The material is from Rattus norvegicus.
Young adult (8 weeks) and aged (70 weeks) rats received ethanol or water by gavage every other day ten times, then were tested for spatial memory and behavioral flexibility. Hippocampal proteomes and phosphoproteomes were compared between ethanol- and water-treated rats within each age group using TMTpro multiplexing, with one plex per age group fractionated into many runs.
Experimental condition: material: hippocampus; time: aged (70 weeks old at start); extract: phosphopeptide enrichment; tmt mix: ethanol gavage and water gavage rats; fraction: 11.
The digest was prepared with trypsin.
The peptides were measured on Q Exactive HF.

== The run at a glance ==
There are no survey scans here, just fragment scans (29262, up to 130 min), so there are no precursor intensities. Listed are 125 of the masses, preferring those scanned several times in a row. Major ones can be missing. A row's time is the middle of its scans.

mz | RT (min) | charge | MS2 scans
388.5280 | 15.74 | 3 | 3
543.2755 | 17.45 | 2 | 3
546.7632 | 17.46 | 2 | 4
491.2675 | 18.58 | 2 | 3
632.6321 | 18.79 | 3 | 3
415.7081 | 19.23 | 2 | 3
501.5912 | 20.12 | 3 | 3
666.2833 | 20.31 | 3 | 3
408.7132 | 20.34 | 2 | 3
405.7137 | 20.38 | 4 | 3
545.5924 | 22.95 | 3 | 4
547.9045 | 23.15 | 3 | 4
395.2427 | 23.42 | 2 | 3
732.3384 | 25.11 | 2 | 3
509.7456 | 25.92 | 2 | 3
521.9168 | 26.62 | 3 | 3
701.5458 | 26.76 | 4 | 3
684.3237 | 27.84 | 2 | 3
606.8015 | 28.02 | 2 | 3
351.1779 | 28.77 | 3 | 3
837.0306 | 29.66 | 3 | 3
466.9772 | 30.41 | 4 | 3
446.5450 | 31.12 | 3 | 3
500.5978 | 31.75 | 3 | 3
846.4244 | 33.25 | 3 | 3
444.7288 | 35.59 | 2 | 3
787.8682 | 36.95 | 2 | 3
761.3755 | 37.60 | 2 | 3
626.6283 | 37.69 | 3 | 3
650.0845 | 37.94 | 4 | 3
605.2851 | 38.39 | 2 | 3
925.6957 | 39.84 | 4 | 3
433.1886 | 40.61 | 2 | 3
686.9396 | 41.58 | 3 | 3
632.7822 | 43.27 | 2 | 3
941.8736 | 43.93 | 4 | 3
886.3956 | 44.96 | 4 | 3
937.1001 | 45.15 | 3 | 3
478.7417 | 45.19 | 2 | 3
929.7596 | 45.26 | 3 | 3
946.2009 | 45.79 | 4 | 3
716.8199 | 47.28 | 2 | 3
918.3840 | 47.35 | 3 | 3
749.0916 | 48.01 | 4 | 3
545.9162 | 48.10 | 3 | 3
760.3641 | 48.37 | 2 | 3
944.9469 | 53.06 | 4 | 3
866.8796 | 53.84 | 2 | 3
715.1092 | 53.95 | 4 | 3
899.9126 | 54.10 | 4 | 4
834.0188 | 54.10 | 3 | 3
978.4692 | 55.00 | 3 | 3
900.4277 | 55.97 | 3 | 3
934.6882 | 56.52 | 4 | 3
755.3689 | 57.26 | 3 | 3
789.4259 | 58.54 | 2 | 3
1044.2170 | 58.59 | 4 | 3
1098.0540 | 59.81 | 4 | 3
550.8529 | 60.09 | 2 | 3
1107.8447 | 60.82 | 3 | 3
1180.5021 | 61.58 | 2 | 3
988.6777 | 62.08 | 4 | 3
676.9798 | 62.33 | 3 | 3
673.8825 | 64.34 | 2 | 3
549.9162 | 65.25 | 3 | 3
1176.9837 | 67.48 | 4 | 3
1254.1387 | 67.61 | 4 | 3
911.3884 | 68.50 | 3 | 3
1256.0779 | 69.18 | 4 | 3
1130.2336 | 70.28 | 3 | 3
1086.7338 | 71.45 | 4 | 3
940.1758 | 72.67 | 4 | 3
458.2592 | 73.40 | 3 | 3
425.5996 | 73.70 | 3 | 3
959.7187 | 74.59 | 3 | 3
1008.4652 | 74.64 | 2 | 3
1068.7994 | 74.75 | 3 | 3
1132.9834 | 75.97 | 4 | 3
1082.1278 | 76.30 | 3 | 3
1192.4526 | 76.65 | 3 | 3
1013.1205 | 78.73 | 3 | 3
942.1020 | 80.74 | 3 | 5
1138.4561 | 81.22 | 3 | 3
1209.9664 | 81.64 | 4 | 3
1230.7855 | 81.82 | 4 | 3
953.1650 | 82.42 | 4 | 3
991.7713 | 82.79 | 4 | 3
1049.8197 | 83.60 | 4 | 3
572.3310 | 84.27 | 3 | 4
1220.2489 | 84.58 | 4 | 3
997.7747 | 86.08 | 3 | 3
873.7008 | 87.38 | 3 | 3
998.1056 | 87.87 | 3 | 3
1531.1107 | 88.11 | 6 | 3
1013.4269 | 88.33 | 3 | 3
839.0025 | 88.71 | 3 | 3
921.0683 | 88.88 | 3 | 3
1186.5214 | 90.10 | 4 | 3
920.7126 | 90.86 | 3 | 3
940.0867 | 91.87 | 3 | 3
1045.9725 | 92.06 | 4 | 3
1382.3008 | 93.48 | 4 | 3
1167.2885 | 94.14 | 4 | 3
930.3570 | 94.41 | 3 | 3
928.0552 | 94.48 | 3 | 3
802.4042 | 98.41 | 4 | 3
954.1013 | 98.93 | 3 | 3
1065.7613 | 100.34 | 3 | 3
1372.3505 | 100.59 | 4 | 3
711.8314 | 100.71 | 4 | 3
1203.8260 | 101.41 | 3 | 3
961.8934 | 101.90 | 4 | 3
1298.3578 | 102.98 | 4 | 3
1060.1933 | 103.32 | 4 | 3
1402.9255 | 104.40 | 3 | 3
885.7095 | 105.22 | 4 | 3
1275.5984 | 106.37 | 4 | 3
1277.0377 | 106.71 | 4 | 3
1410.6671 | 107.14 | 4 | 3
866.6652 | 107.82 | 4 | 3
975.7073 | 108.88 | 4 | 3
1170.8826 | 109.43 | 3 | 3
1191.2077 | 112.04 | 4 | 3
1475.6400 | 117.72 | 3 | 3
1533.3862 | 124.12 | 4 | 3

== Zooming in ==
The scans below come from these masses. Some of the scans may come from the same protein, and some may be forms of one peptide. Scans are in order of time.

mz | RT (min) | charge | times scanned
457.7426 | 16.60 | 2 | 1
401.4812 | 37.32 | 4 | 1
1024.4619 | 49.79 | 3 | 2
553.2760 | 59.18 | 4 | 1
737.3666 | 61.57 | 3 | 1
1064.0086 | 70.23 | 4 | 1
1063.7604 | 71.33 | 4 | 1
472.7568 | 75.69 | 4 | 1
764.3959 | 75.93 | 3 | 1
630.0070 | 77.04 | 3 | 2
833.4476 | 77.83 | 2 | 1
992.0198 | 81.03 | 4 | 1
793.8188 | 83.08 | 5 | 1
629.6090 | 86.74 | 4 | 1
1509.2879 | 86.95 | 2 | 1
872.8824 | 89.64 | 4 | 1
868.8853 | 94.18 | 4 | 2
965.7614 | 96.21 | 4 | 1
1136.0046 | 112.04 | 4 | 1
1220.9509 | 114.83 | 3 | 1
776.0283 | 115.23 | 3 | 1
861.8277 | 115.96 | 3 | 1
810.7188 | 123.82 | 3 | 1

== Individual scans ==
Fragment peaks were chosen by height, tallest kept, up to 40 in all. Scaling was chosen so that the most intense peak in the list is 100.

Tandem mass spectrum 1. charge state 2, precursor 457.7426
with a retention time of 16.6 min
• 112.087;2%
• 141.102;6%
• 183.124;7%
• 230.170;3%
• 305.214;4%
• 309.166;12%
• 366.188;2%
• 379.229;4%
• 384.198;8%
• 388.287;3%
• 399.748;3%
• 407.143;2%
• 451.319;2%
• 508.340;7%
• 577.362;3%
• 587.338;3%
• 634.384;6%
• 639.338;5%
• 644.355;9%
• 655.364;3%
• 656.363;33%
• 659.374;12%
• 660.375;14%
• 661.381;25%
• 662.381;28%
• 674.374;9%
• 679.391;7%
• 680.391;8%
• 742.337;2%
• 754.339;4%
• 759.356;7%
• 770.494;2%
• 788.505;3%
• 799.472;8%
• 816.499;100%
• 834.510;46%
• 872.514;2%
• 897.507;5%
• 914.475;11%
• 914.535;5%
Rank 1: unknown

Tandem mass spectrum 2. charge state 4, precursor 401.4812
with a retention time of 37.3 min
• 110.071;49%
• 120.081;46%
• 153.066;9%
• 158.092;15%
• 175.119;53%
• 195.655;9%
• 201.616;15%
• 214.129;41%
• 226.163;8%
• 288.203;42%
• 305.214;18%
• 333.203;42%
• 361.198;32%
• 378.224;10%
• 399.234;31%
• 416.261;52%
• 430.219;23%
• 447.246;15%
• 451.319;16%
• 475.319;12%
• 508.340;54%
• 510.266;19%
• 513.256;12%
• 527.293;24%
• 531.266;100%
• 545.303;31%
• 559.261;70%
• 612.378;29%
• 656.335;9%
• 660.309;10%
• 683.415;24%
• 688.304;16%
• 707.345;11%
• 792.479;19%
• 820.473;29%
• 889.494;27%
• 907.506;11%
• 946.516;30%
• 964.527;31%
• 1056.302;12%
Rank 1: [TMTpro]-IGHAHSGMGK[TMTpro] (confidence 98%)
Assigned peaks: 110.071 is immonium H; 226.163 is y1 2+; 305.214 is cleaved tag; 333.203 is b4-H2O 2+; 451.319 is y1; 475.319 is b2; 508.340 is y2; 612.378 is b3; 683.415 is b4; 792.479 is a5; 820.473 is b5; 889.494 is b6-H2O; 907.506 is b6; 946.516 is b7-H2O; 964.527 is b7

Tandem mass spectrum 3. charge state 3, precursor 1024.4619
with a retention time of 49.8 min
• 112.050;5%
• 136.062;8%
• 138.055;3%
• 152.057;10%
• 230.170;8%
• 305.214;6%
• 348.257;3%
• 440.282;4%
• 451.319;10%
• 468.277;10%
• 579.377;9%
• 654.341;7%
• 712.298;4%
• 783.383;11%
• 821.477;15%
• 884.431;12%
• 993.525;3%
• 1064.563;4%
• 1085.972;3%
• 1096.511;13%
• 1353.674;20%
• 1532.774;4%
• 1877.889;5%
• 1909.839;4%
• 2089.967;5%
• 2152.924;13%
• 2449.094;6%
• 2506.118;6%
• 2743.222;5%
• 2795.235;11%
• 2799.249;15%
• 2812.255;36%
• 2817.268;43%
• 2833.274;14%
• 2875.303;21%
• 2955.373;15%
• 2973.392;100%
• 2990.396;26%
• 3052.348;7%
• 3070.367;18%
Rank 1: [TMTpro]-YGEETPDESENRS[Phospho]EAGDNQGAK[TMTpro] (confidence 80%); alternatively [TMTpro]-YGEETPDES[Phospho]ENRSEAGDNQGAK[TMTpro] (confidence 20%)
Assigned peaks, assuming the first: 305.214 is cleaved tag; 440.282 is a1; 451.319 is y1; 468.277 is b1; 579.377 is y3; 654.341 is b3; 783.383 is b4; 821.477 is y5; 884.431 is b5; 993.525 is y7; 1064.563 is y8; 1096.511 is b7; 1532.774 is y12-H3PO4; 1877.889 is y15-H3PO4; 1909.839 is b14-H3PO4; 2089.967 is y17-H3PO4; 2152.924 is b17-H3PO4; 2449.094 is y20-H3PO4; 2506.118 is y21-H3PO4

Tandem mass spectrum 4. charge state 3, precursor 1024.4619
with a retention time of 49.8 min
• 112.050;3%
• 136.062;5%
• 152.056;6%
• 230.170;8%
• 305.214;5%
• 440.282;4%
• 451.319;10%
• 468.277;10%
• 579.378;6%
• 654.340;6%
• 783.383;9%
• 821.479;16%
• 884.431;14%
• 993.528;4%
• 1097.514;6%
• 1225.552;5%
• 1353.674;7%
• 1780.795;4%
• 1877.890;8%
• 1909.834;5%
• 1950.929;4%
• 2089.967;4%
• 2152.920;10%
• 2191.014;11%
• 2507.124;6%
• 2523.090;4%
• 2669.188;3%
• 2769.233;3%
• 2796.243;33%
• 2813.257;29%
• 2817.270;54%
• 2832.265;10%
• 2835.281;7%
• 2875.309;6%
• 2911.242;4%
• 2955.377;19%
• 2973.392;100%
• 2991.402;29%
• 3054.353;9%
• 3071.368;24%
Rank 1: [TMTpro]-YGEETPDESENRS[Phospho]EAGDNQGAK[TMTpro] (confidence 65%); alternatively [TMTpro]-YGEETPDES[Phospho]ENRSEAGDNQGAK[TMTpro] (confidence 35%)
Assigned peaks, assuming the first: 305.214 is cleaved tag; 440.282 is a1; 451.319 is y1; 468.277 is b1; 579.378 is y3; 654.340 is b3; 783.383 is b4; 821.479 is y5; 884.431 is b5; 993.528 is y7; 1225.552 is b8; 1780.795 is b13-H3PO4; 1877.890 is y15-H3PO4; 1909.834 is b14-H3PO4; 2089.967 is y17-H3PO4; 2152.920 is b17-H3PO4; 2191.014 is y18-H3PO4; 2523.090 is b21-H3PO4; 3071.368 is parent

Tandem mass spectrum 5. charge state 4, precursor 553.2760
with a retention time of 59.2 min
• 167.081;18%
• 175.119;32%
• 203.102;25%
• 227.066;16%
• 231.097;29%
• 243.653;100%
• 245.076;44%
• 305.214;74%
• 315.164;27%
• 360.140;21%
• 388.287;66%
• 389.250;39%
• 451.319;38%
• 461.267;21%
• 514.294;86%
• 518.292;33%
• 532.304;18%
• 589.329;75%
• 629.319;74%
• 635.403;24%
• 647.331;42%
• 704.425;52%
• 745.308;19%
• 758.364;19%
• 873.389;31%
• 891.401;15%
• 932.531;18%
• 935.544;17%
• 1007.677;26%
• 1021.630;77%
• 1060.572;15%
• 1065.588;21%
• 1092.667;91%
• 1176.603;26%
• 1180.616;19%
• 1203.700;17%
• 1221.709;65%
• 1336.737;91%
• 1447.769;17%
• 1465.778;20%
Rank 1: [TMTpro]-SS[Phospho]AN[Deamidated]EDEAK[TMTpro]AETIR (confidence 90%)
Assigned peaks: 175.119 is y1; 203.102 is int(ET-CO); 227.066 is int(N[Deamidated]E-H2O); 231.097 is int(ET); 245.076 is int(N[Deamidated]E); 305.214 is cleaved tag; 389.250 is y3; 461.267 is b2-H3PO4; 518.292 is y4; 532.304 is b3-H3PO4; 589.329 is y5; 647.331 is b4-H3PO4; 704.425 is int(EAK[TMTpro]A); 745.308 is b4; 891.401 is b6-H3PO4; 1021.630 is y6; 1092.667 is y7; 1203.700 is y8-H2O; 1221.709 is y8; 1336.737 is y9; 1447.769 is y10-H2O; 1465.778 is y10

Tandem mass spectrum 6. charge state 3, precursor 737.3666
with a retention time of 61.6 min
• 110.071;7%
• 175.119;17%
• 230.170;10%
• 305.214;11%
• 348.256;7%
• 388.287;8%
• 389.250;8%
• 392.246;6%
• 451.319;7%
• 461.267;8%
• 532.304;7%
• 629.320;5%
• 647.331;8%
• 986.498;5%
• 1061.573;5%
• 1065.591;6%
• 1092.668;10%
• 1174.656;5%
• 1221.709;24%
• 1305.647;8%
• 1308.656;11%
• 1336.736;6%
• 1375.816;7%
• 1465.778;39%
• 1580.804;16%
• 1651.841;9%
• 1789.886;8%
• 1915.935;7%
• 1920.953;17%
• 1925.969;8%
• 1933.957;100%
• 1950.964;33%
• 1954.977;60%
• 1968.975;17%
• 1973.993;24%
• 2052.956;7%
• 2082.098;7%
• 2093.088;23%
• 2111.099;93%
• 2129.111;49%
Same neutral mass as scan 5, at another charge, but 2 min later. Shared peaks include that scan's y1, y3, y7, y8, y9 and y10.
Rank 1: [TMTpro]-SS[Phospho]AN[Deamidated]EDEAK[TMTpro]AETIR (confidence 90%)
Assigned peaks: 175.119 is y1; 305.214 is cleaved tag; 389.250 is y3; 392.246 is b1; 461.267 is b2-H3PO4; 532.304 is b3-H3PO4; 647.331 is b4-H3PO4; 1092.668 is y7; 1221.709 is y8; 1336.736 is y9; 1465.778 is y10; 1580.804 is y11; 1651.841 is y12

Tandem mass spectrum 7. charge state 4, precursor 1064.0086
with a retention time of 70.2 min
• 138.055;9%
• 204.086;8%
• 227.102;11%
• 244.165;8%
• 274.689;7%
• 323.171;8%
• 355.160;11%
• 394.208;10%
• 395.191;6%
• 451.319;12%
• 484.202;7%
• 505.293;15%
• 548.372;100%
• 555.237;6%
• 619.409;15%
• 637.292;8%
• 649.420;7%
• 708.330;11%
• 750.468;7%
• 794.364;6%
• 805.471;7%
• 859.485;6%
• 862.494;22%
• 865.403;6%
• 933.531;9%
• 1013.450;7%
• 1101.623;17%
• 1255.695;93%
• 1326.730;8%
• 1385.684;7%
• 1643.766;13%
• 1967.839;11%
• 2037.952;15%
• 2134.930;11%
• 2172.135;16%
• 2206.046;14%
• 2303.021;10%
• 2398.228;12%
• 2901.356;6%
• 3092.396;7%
Rank 1: [TMTpro]-T[Phospho]PETEAPASQSGADEPEPEGAAVQVQENQDTRPK[TMTpro] with an M+1 precursor (confidence 40%); alternatively [TMTpro]-TPET[Phospho]EAPASQSGADEPEPEGAAVQVQENQDTRPK[TMTpro] with an M+1 precursor (confidence 10%)
Assigned peaks, assuming the first: 274.689 is y2 2+; 355.160 is int(PEGA); 451.319 is y1; 548.372 is y2; 1013.450 is b6; 1385.684 is b11-H3PO4

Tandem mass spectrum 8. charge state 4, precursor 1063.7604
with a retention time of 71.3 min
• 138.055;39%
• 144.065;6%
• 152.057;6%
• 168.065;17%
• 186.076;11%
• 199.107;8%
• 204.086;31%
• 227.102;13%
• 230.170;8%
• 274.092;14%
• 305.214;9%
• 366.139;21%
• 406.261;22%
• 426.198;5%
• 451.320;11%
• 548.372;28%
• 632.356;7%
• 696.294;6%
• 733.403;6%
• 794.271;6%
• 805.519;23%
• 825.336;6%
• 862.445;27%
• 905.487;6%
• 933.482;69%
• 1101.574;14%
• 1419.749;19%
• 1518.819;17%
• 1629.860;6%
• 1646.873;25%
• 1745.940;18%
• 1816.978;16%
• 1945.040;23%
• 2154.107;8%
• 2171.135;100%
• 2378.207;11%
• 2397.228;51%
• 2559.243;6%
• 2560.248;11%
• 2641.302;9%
Rank 1: [TMTpro]-TPETEAPASQS[Phospho]GADEPEPEGAAVQVQENQDTRPK[TMTpro] (confidence 55%); alternatively [TMTpro]-TPETEAPAS[Phospho]QSGADEPEPEGAAVQVQENQDTRPK[TMTpro] (confidence 45%)
Assigned peaks, assuming the first: 199.107 is int(PE-CO); 227.102 is int(PE); 305.214 is cleaved tag; 406.261 is b1; 426.198 is int(PEGAA); 451.320 is y1; 548.372 is y2; 632.356 is b3; 733.403 is b4; 805.519 is y4; 862.445 is b5; 905.487 is a6; 933.482 is b6; 1101.574 is b8; 1419.749 is y9; 1518.819 is y10; 1629.860 is y11-NH3; 1646.873 is y11; 1745.940 is y12; 1816.978 is y13; 1945.040 is y15; 2154.107 is y17-NH3; 2171.135 is y17; 2397.228 is y19; 2641.302 is y21

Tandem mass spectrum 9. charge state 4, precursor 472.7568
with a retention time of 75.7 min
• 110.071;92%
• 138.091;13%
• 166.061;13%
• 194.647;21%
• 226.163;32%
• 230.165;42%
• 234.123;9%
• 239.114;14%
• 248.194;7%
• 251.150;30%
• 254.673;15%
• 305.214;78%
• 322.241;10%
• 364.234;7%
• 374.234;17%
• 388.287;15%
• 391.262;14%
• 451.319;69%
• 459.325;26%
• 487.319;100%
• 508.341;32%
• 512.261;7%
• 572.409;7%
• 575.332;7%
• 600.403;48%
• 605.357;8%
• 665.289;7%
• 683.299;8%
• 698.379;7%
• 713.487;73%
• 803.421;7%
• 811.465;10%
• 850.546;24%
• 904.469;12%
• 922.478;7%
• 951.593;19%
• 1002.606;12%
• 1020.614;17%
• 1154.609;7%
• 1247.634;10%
Rank 1: [TMTpro]-S[Phospho]IIIHTSEDGK[TMTpro] (confidence 99%)
Assigned peaks: 110.071 is immonium H; 226.163 is y1 2+; 239.114 is int(HT); 251.150 is int(IH); 254.673 is y2 2+; 305.214 is cleaved tag; 364.234 is int(IIH); 451.319 is y1; 487.319 is b2-H3PO4; 508.341 is y2; 600.403 is b3-H3PO4; 605.357 is y3-H2O; 698.379 is b3; 713.487 is b4-H3PO4; 811.465 is b4; 850.546 is b5-H3PO4; 922.478 is y6-H2O; 951.593 is b6-H3PO4; 1247.634 is b8-H2O

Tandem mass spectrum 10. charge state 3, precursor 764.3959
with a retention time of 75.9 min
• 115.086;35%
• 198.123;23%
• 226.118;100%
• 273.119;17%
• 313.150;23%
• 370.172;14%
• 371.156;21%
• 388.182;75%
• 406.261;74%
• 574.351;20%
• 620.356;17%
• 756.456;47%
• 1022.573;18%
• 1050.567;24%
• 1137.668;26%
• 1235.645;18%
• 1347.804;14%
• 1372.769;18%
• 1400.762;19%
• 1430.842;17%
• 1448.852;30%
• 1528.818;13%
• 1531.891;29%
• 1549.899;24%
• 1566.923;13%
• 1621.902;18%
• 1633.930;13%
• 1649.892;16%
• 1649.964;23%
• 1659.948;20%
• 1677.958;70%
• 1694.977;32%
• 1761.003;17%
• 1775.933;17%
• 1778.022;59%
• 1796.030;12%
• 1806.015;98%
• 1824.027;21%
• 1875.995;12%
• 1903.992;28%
Rank 1: [TMTpro]-TPALS[Phospho]PQRPLTTQQPQSG (confidence 99%)
Assigned peaks: 198.123 is int(PQ-CO); 226.118 is int(PQ); 273.119 is y3-H2O; 313.150 is int(PQS); 370.172 is y4-H2O; 371.156 is y4-NH3; 388.182 is y4; 406.261 is b1; 574.351 is b3; 756.456 is b5-H3PO4; 1137.668 is b8-H3PO4; 1235.645 is b8; 1347.804 is b10-H3PO4; 1448.852 is b11-H3PO4; 1528.818 is b11-H2O; 1549.899 is b12-H3PO4; 1677.958 is b13-H3PO4; 1775.933 is b13; 1806.015 is b14-H3PO4; 1875.995 is a14; 1903.992 is b14

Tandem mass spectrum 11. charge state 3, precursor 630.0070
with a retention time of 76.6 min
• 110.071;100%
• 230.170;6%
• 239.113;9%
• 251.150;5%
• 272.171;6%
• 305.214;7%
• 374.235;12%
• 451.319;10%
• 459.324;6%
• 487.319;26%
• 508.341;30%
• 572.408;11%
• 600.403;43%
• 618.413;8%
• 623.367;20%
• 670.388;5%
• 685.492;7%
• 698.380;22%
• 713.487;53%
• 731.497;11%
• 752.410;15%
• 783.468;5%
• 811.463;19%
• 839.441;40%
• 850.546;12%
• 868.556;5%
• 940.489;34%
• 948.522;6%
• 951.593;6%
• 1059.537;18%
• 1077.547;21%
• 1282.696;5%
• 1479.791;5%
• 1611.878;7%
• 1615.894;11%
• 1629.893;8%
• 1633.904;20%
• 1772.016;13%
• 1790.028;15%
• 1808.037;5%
Same neutral mass as scan 9, in a different charge state. Recurring here: that scan's b3, b4, y1 and y2.
Rank 1: [TMTpro]-S[Phospho]IIIHTSEDGK[TMTpro] (confidence 99%)
Assigned peaks: 110.071 is immonium H; 239.113 is int(HT); 251.150 is int(IH); 305.214 is cleaved tag; 451.319 is y1; 487.319 is b2-H3PO4; 508.341 is y2; 600.403 is b3-H3PO4; 623.367 is y3; 670.388 is a3; 698.380 is b3; 713.487 is b4-H3PO4; 752.410 is y4; 783.468 is a4; 811.463 is b4; 839.441 is y5; 850.546 is b5-H3PO4; 940.489 is y6; 948.522 is b5; 951.593 is b6-H3PO4; 1059.537 is y7-H2O; 1077.547 is y7; 1282.696 is b9-H3PO4

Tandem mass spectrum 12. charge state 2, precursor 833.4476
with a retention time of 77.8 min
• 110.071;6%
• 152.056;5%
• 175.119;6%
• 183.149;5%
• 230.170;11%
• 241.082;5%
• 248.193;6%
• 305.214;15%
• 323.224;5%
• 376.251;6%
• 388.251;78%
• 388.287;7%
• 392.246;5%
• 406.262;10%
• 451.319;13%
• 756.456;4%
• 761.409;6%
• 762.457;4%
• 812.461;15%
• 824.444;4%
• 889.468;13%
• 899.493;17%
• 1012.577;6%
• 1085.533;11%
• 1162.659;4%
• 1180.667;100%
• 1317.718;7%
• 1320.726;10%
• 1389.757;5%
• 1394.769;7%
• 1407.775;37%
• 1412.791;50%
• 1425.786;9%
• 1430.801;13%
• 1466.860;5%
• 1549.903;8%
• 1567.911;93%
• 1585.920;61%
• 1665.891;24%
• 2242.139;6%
Rank 1: [TMTpro]-T[Phospho]PALSPQRPLTT (confidence 90%)
Assigned peaks: 305.214 is cleaved tag; 756.456 is b5-H3PO4; 812.461 is y7; 824.444 is parent-H2O 2+; 899.493 is y8; 1012.577 is y9; 1162.659 is y11-H2O; 1180.667 is y11; 1665.891 is parent

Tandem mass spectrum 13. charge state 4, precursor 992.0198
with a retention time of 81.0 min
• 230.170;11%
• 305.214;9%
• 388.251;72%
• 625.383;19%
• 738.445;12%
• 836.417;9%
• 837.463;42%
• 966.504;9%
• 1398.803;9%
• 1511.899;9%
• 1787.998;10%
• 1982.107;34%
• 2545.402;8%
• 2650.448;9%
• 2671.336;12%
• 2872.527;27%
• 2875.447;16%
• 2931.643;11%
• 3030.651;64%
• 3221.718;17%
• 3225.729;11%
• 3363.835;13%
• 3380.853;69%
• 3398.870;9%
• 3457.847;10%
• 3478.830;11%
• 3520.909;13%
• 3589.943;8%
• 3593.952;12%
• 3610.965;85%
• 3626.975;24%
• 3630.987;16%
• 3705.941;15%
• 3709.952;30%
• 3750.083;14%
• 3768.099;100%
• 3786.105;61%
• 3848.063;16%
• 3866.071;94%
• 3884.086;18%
Rank 1: [TMTpro]-T[Phospho]PALS[Phospho]PQRPLTTQQPQSGTLK[TMTpro]EPDSSK[TMTpro] (confidence 90%)
Assigned peaks: 305.214 is cleaved tag; 625.383 is y3; 836.417 is b5-H3PO4; 837.463 is y5; 966.504 is y6; 1398.803 is y7; 1511.899 is y8; 1982.107 is y13; 2650.448 is y19

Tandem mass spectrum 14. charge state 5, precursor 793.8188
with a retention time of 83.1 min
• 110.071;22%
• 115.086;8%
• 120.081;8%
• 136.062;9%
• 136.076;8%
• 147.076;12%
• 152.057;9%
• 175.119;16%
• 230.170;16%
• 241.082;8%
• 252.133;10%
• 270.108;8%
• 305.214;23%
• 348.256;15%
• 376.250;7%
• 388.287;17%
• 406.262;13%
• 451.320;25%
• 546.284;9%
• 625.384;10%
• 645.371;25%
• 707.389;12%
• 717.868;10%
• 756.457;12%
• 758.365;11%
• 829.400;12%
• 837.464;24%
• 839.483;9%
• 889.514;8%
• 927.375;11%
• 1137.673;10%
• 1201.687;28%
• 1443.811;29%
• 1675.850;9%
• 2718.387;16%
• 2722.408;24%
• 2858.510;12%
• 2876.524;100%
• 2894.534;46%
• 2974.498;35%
Rank 1: [TMTpro]-TPALS[Phospho]PQRPLTTQQPQS[Phospho]GTLK[TMTpro]EPDSSK[TMTpro] (confidence 55%); alternatively [TMTpro]-TPALS[Phospho]PQRPLTTQQPQSGT[Phospho]LK[TMTpro]EPDSSK[TMTpro] (confidence 30%)
Assigned peaks, assuming the first: 305.214 is cleaved tag; 406.262 is b1; 451.320 is y1; 625.384 is y3; 756.457 is y8 2+; 837.464 is y5; 839.483 is b13-H3PO4 2+; 1137.673 is b8-H3PO4

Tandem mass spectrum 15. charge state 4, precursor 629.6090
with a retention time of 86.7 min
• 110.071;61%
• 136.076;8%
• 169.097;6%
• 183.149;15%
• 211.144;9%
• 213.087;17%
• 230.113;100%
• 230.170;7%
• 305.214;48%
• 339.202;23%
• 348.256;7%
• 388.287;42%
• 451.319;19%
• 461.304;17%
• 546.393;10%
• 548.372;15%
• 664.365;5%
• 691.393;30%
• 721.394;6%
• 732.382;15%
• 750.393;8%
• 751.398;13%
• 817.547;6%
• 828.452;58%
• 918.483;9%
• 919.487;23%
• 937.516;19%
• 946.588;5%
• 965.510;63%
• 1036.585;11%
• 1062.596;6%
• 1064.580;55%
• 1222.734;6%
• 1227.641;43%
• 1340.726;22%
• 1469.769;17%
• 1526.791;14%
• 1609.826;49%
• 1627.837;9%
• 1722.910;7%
Rank 1: [TMTpro]-RTGRLLES[Phospho]MAAGIRPAK[TMTpro] (confidence 35%); alternatively [TMTpro]-RT[Phospho]GRLLESMAAGIRPAK[TMTpro] (confidence 10%)
Assigned peaks, assuming the first: 305.214 is cleaved tag; 451.319 is y1; 750.393 is b10 2+; 1609.826 is b12-H2O; 1627.837 is b12; 1722.910 is b13-H2O

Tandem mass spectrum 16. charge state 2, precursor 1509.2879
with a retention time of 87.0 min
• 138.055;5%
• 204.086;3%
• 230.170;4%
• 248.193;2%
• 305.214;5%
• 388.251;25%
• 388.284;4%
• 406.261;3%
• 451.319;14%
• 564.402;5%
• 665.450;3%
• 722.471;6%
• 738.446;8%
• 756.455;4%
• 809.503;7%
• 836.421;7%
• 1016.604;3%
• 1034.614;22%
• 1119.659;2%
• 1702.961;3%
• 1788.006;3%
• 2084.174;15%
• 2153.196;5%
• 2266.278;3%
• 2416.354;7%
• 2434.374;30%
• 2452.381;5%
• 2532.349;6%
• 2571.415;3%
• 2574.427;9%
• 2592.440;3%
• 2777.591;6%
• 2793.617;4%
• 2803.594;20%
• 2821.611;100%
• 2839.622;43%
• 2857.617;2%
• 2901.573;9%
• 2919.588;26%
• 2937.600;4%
Relative to scan 13, this peptide measures about 947.49 Da lighter. Shifted by that mass: scan 13's y7 to 451.319 (y1 here), y8 to 564.402 (y2 here), y13 to 1034.614 (y7 here), y19 to 1702.961 (y13 here).
Rank 1: [TMTpro]-T[Phospho]PALS[Phospho]PQRPLTTQQPQSGTLK[TMTpro] (confidence 98%)
Assigned peaks: 305.214 is cleaved tag; 451.319 is y1; 564.402 is y2; 665.450 is y3; 722.471 is y4; 809.503 is y5; 836.421 is b5-H3PO4; 1016.604 is y7-H2O; 1034.614 is y7; 1702.961 is y13; 2084.174 is y16; 2153.196 is y17-H3PO4; 2266.278 is y18-H3PO4; 2434.374 is y20-H3PO4; 2532.349 is y20

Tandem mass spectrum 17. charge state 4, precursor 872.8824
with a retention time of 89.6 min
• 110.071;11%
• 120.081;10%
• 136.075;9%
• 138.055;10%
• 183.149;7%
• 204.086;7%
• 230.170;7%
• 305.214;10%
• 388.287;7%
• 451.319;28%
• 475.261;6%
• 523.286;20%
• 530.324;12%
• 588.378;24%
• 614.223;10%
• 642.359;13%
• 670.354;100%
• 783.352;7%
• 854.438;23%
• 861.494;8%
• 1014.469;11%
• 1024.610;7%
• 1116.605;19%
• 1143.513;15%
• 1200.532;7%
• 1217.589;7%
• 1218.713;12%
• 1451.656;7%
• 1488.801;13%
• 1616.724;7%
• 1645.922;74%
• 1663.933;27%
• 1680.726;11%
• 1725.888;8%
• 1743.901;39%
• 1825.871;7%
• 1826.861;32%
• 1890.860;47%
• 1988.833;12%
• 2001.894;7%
Rank 1: [TMTpro]-SMFPSC[Carbamidomethyl]EGTAQPLDNSM[Oxidation]GDS[Phospho]DC[Carbamidomethyl]LHK[TMTpro] (confidence 65%); alternatively [TMTpro]-SMFPSC[Carbamidomethyl]EGTAQPLDNS[Phospho]M[Oxidation]GDSDC[Carbamidomethyl]LHK[TMTpro] (confidence 35%)
Assigned peaks, assuming the first: 110.071 is immonium H; 120.081 is immonium F; 305.214 is cleaved tag; 451.319 is y1; 523.286 is b2; 588.378 is y2; 642.359 is a3; 670.354 is b3; 783.352 is y11-H3PO4 2+; 854.438 is b5; 861.494 is y4; 1014.469 is b6; 1143.513 is b7; 1200.532 is b8; 1217.589 is y8-H3PO4; 1451.656 is y10-H3PO4; 1680.726 is y12-H3PO4; 1890.860 is y14-H3PO4; 1988.833 is y14

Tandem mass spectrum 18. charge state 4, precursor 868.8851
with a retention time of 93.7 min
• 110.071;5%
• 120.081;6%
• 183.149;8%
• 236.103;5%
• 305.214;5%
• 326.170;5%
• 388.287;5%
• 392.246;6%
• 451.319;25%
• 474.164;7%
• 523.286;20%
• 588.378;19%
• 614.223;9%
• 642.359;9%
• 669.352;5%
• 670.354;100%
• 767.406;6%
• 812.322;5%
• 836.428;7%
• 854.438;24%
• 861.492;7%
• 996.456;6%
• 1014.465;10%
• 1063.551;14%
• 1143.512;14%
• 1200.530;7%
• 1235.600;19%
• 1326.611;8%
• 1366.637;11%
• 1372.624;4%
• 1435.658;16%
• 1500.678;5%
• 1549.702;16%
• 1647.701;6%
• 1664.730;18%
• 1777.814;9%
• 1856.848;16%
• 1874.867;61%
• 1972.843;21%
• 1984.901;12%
Rank 1: [TMTpro]-SMFPSC[Carbamidomethyl]EGTAQPLDNS[Phospho]MGDSDC[Carbamidomethyl]LHK[TMTpro] (confidence 99%)
Assigned peaks: 110.071 is immonium H; 120.081 is immonium F; 305.214 is cleaved tag; 326.170 is int(PLD); 392.246 is b1; 451.319 is y1; 474.164 is int(PSC[Carbamidomethyl]E); 523.286 is b2; 588.378 is y2; 642.359 is a3; 670.354 is b3; 767.406 is b4; 836.428 is b5-H2O; 854.438 is b5; 861.492 is y4; 996.456 is b6-H2O; 1014.465 is b6; 1063.551 is y6; 1143.512 is b7; 1200.530 is b8; 1235.600 is y8; 1366.637 is y9; 1372.624 is b10; 1435.658 is y10-H3PO4; 1500.678 is b11; 1549.702 is y11-H3PO4; 1664.730 is y12-H3PO4; 1777.814 is y13-H3PO4; 1874.867 is y14-H3PO4; 1972.843 is y14

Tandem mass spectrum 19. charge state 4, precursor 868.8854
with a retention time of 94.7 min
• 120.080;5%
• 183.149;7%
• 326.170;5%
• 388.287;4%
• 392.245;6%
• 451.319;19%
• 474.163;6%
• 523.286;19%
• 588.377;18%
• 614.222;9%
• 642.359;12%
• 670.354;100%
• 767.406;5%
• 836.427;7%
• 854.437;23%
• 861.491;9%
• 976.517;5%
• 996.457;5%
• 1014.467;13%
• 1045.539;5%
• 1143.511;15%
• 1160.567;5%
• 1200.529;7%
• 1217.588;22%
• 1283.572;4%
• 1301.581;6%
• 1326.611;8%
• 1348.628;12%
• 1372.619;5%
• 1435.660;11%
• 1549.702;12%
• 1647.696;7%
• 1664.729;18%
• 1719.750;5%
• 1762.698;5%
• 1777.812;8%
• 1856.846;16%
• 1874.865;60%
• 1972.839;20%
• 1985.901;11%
The same precursor as scan 18. A modification may sit on another residue here, which would move the fragments between the two sites. Shared peaks include that scan's b6, b7, b8, b10, y1, y2, y4 and y14.
Rank 1: [TMTpro]-SMFPSC[Carbamidomethyl]EGTAQPLDNSMGDS[Phospho]DC[Carbamidomethyl]LHK[TMTpro] (confidence 99%)
Assigned peaks: 120.080 is immonium F; 326.170 is int(PLD); 392.245 is b1; 451.319 is y1; 474.163 is int(PSC[Carbamidomethyl]E); 523.286 is b2; 588.377 is y2; 642.359 is a3; 670.354 is b3; 767.406 is b4; 836.427 is b5-H2O; 854.437 is b5; 861.491 is y4; 976.517 is y5; 996.457 is b6-H2O; 1014.467 is b6; 1045.539 is y6-H3PO4; 1143.511 is b7; 1160.567 is y7-H3PO4; 1200.529 is b8; 1217.588 is y8-H3PO4; 1283.572 is b9-H2O; 1301.581 is b9; 1348.628 is y9-H3PO4; 1372.619 is b10; 1435.660 is y10-H3PO4; 1549.702 is y11-H3PO4; 1664.729 is y12-H3PO4; 1762.698 is y12; 1777.812 is y13-H3PO4; 1874.865 is y14-H3PO4; 1972.839 is y14

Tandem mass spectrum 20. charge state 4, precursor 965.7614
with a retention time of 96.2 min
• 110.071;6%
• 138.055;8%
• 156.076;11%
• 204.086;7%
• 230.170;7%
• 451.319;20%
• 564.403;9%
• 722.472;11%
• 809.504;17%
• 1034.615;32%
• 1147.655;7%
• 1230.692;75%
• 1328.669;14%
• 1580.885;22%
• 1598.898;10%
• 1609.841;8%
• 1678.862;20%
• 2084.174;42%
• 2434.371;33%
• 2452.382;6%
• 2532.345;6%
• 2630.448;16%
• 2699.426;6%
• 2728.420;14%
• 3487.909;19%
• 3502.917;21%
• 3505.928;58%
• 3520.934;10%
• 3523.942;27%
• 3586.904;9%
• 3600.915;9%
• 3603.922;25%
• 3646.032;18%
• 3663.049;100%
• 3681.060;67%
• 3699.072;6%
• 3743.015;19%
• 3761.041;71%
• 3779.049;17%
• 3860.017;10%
Compared with scan 16, the neutral mass is about 842.46 Da heavier. The peaks in common include that scan's y1, y2, y4, y5, y7, y16 and y20.
Rank 1: [TMTpro]-MNQLLSRT[Phospho]PALS[Phospho]PQRPLTTQQPQSGTLK[TMTpro] (confidence 80%)
Assigned peaks: 451.319 is y1; 564.403 is y2; 722.472 is y4; 809.504 is y5; 1034.615 is y7; 1147.655 is b7; 1230.692 is b8-H3PO4; 1328.669 is b8; 1609.841 is b11; 1678.862 is b12-H3PO4; 2084.174 is y16; 2434.371 is y20-H3PO4; 2532.345 is y20; 2728.420 is b21-H3PO4; 3860.017 is parent

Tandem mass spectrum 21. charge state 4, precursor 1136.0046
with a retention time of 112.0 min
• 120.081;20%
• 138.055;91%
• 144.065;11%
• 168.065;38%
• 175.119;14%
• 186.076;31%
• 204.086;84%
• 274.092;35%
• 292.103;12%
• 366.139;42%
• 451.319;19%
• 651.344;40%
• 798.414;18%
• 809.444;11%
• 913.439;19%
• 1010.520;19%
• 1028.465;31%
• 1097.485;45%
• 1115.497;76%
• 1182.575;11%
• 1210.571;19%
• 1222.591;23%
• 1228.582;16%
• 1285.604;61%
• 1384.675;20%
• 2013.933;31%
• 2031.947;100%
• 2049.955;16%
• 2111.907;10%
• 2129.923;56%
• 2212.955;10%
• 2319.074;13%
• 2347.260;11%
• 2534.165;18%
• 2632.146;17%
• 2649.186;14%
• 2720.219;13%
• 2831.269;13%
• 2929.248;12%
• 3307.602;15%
Rank 1: [TMTpro]-SMQFDDSIGVLQANSQGFT[Phospho]PPGMDRSS[Phospho]PDNSPVHGMLR with an M+1 precursor (confidence 50%); alternatively [TMTpro]-SMQFDDSIGVLQANS[Phospho]QGFTPPGMDRSS[Phospho]PDNSPVHGMLR with an M+1 precursor (confidence 15%); alternatively [TMTpro]-SMQFDDSIGVLQANSQGFT[Phospho]PPGMDRS[Phospho]SPDNSPVHGMLR with an M+1 precursor (confidence 10%); alternatively [TMTpro]-SMQFDDSIGVLQAN[Deamidated]S[Phospho]QGFTPPGMDRS[Phospho]SPDNSPVHGMLR (confidence 5%)
Assigned peaks, assuming the first: 120.081 is immonium F; 175.119 is y1; 651.344 is b3; 798.414 is b4; 809.444 is y7; 913.439 is b5; 1010.520 is y9; 1028.465 is b6; 1097.485 is b7-H2O; 1115.497 is b7; 1210.571 is b8-H2O; 1222.591 is y11; 1228.582 is b8; 1285.604 is b9; 1384.675 is b10; 2031.947 is y19-H3PO4; 2111.907 is y19-H2O; 2129.923 is y19; 2212.955 is y20-H3PO4; 2632.146 is y24-H3PO4

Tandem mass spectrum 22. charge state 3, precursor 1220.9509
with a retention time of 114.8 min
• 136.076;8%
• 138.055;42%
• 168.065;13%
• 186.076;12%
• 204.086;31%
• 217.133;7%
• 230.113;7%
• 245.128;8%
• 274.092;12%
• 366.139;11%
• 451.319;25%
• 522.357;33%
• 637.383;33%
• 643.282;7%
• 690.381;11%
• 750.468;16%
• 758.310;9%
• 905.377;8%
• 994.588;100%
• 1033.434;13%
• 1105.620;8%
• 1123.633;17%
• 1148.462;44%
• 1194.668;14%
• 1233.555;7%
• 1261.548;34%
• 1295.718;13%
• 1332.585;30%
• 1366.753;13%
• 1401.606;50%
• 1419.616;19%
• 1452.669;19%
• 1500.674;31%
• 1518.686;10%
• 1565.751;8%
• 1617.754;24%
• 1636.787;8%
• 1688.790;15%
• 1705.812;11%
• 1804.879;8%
Rank 1: VENHYDFQDIASVVALTQTYATAEPFIDAK[TMTpro] (confidence 99%)
Assigned peaks: 136.076 is immonium Y; 217.133 is int(PF-CO); 230.113 is int(TQ); 245.128 is int(PF); 451.319 is y1; 522.357 is y2; 637.383 is y3; 643.282 is b5; 750.468 is y4; 758.310 is b6; 905.377 is b7; 994.588 is y6; 1033.434 is b8; 1105.620 is y7-H2O; 1123.633 is y7; 1148.462 is b9; 1194.668 is y8; 1233.555 is a10; 1261.548 is b10; 1295.718 is y9; 1332.585 is b11; 1366.753 is y10; 1401.606 is b12-H2O; 1419.616 is b12; 1500.674 is b13-H2O; 1518.686 is b13; 1617.754 is b14; 1688.790 is b15

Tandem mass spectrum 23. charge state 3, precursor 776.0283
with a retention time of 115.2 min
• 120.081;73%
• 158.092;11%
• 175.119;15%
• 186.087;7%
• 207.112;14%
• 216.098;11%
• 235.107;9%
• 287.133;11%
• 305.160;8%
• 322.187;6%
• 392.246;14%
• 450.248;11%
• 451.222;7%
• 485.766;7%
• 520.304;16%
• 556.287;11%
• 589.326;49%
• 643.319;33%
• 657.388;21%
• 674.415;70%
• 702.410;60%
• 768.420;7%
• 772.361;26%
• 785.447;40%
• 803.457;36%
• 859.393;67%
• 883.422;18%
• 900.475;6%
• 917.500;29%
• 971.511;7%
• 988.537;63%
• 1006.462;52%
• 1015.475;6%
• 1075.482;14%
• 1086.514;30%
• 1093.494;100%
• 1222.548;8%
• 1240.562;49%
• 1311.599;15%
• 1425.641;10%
Rank 1: [TMTpro]-SQS[Phospho]LTNAFSFSESSFFR (confidence 99%)
Assigned peaks: 120.081 is immonium F; 158.092 is y1-NH3; 175.119 is y1; 186.087 is int(NA); 207.112 is int(FS-CO); 216.098 is int(TN); 235.107 is int(FS); 287.133 is int(TNA); 305.160 is y2-NH3; 322.187 is y2; 392.246 is b1; 520.304 is b2; 556.287 is y4; 589.326 is b3-H3PO4; 643.319 is y5; 702.410 is b4-H3PO4; 772.361 is y6; 803.457 is b5-H3PO4; 859.393 is y7; 883.422 is b5-H2O; 917.500 is b6-H3PO4; 988.537 is b7-H3PO4; 1006.462 is y8; 1015.475 is b6; 1075.482 is y9-H2O; 1086.514 is b7; 1093.494 is y9; 1222.548 is y10-H2O; 1240.562 is y10; 1311.599 is y11; 1425.641 is y12

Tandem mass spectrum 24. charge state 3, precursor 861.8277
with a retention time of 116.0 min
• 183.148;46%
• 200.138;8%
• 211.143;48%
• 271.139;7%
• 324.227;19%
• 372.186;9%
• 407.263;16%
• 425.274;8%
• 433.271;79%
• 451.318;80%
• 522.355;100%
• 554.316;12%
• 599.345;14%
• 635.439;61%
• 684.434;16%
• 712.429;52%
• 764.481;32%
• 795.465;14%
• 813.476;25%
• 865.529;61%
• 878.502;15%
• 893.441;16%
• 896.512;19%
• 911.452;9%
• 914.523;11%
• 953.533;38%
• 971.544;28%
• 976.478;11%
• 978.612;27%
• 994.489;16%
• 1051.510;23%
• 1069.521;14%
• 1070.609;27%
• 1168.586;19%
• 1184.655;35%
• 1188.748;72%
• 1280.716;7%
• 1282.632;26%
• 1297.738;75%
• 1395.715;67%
Rank 1: [TMTpro]-QPS[Phospho]ITTGVNIPIITELAK[TMTpro] (confidence 99%)
Assigned peaks: 183.148 is int(IP-CO); 211.143 is int(IP); 271.139 is int(GVN); 324.227 is int(IPI); 372.186 is int(TGVN); 425.274 is int(PIIT); 433.271 is b1; 451.318 is y1; 522.355 is y2; 554.316 is int(PIITE); 599.345 is b3-H3PO4; 635.439 is y3; 712.429 is b4-H3PO4; 764.481 is y4; 813.476 is b5-H3PO4; 865.529 is y5; 893.441 is b5-H2O; 911.452 is b5; 914.523 is b6-H3PO4; 971.544 is b7-H3PO4; 978.612 is y6; 994.489 is b6-H2O; 1051.510 is b7-H2O; 1069.521 is b7; 1070.609 is b8-H3PO4; 1168.586 is b8; 1184.655 is b9-H3PO4; 1188.748 is y8; 1282.632 is b9; 1297.738 is b10-H3PO4; 1395.715 is b10

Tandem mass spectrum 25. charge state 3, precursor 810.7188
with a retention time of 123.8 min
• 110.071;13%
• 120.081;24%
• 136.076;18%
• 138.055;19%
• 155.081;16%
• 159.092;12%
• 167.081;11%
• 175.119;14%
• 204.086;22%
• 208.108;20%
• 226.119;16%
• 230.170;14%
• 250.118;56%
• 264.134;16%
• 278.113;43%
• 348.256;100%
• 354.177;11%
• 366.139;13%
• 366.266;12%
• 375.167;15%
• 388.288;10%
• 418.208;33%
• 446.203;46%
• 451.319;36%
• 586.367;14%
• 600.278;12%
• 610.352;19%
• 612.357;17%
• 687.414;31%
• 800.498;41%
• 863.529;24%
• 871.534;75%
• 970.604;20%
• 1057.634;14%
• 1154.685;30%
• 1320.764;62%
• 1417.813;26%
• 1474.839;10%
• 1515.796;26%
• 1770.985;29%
Rank 1: [Acetyl]-SS[Phospho]PPAPGAAGPPS[Phospho]PSVALTNLALR (confidence 70%); alternatively [Acetyl]-S[Phospho]SPPAPGAAGPPS[Phospho]PSVALTNLALR (confidence 30%)
Assigned peaks, assuming the first: 175.119 is y1; 226.119 is int(APG); 354.177 is int(PGAAG); 586.367 is y5; 612.357 is y12-H3PO4 2+; 687.414 is y6; 800.498 is y7; 871.534 is y8; 970.604 is y9; 1057.634 is y10; 1154.685 is y11; 1320.764 is y13-H3PO4; 1417.813 is y14-H3PO4; 1474.839 is y15-H3PO4; 1515.796 is y14; 1770.985 is y19-H3PO4

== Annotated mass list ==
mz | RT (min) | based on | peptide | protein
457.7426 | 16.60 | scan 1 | unknown | -
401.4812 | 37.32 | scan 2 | [TMTpro]-IGHAHSGMGK[TMTpro] | Syn2
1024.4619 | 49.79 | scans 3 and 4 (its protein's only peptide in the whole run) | [TMTpro]-YGEETPDESENRS[Phospho]EAGDNQGAK[TMTpro] (site uncertain) | Sparcl1 (rests on one peptide)
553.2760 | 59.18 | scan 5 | [TMTpro]-SS[Phospho]AN[Deamidated]EDEAK[TMTpro]AETIR | Syn2
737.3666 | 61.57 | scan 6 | [TMTpro]-SS[Phospho]AN[Deamidated]EDEAK[TMTpro]AETIR | Syn2
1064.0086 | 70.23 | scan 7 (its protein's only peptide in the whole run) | [TMTpro]-T[Phospho]PETEAPASQSGADEPEPEGAAVQVQENQDTRPK[TMTpro] with an M+1 precursor (only a guess) | Maged2, if the peptide is right (rests on one peptide)
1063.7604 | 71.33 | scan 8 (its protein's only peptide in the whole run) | [TMTpro]-TPETEAPASQS[Phospho]GADEPEPEGAAVQVQENQDTRPK[TMTpro] (site uncertain) | Maged2 (rests on one peptide)
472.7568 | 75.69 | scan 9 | [TMTpro]-S[Phospho]IIIHTSEDGK[TMTpro] | Cnr1
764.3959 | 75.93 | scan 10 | [TMTpro]-TPALS[Phospho]PQRPLTTQQPQSG | Syn2
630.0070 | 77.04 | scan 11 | [TMTpro]-S[Phospho]IIIHTSEDGK[TMTpro] | Cnr1
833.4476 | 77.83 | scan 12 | [TMTpro]-T[Phospho]PALSPQRPLTT | Syn2
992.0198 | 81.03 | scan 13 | [TMTpro]-T[Phospho]PALS[Phospho]PQRPLTTQQPQSGTLK[TMTpro]EPDSSK[TMTpro] | Syn2
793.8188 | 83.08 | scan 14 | [TMTpro]-TPALS[Phospho]PQRPLTTQQPQS[Phospho]GTLK[TMTpro]EPDSSK[TMTpro] (site uncertain) | Syn2
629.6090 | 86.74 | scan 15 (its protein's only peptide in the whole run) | [TMTpro]-RTGRLLES[Phospho]MAAGIRPAK[TMTpro] (only a guess) | Kns2, if the peptide is right (rests on one peptide)
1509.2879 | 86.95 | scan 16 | [TMTpro]-T[Phospho]PALS[Phospho]PQRPLTTQQPQSGTLK[TMTpro] | Syn2
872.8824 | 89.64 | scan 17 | [TMTpro]-SMFPSC[Carbamidomethyl]EGTAQPLDNSM[Oxidation]GDS[Phospho]DC[Carbamidomethyl]LHK[TMTpro] (site uncertain) | Cnr1
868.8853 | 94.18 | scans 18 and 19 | [TMTpro]-SMFPSC[Carbamidomethyl]EGTAQPLDNS[Phospho]MGDSDC[Carbamidomethyl]LHK[TMTpro] | Cnr1
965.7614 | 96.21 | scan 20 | [TMTpro]-MNQLLSRT[Phospho]PALS[Phospho]PQRPLTTQQPQSGTLK[TMTpro] (uncertain) | Syn2, if the peptide is right
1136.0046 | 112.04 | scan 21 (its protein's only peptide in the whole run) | [TMTpro]-SMQFDDSIGVLQANSQGFT[Phospho]PPGMDRSS[Phospho]PDNSPVHGMLR with an M+1 precursor (uncertain) | Kcnma1, if the peptide is right (rests on one peptide)
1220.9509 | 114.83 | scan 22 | VENHYDFQDIASVVALTQTYATAEPFIDAK[TMTpro] | Syn2
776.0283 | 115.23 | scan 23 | [TMTpro]-SQS[Phospho]LTNAFSFSESSFFR | Syn2
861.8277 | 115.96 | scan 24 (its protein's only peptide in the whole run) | [TMTpro]-QPS[Phospho]ITTGVNIPIITELAK[TMTpro] | Kcnma1 (rests on one peptide)
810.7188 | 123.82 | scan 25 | [Acetyl]-SS[Phospho]PPAPGAAGPPS[Phospho]PSVALTNLALR (site uncertain) | Srsf11

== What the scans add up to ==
- Scans 2, 5, 6, 10, 12, 13, 14, 16, 22 and 23: 8 peptides of Synapsin-2 (Syn2, Q63537). These scans cover residues 271-280, 283-312, 422-448 and 544-574 of its 586 residues. Scan 20 may belong here too.
- Scans 9, 11, 17, 18 and 19: 2 peptides of Cannabinoid receptor 1 (Cnr1, P20272). These scans cover residues 317-327 and 411-435 of its 473 residues.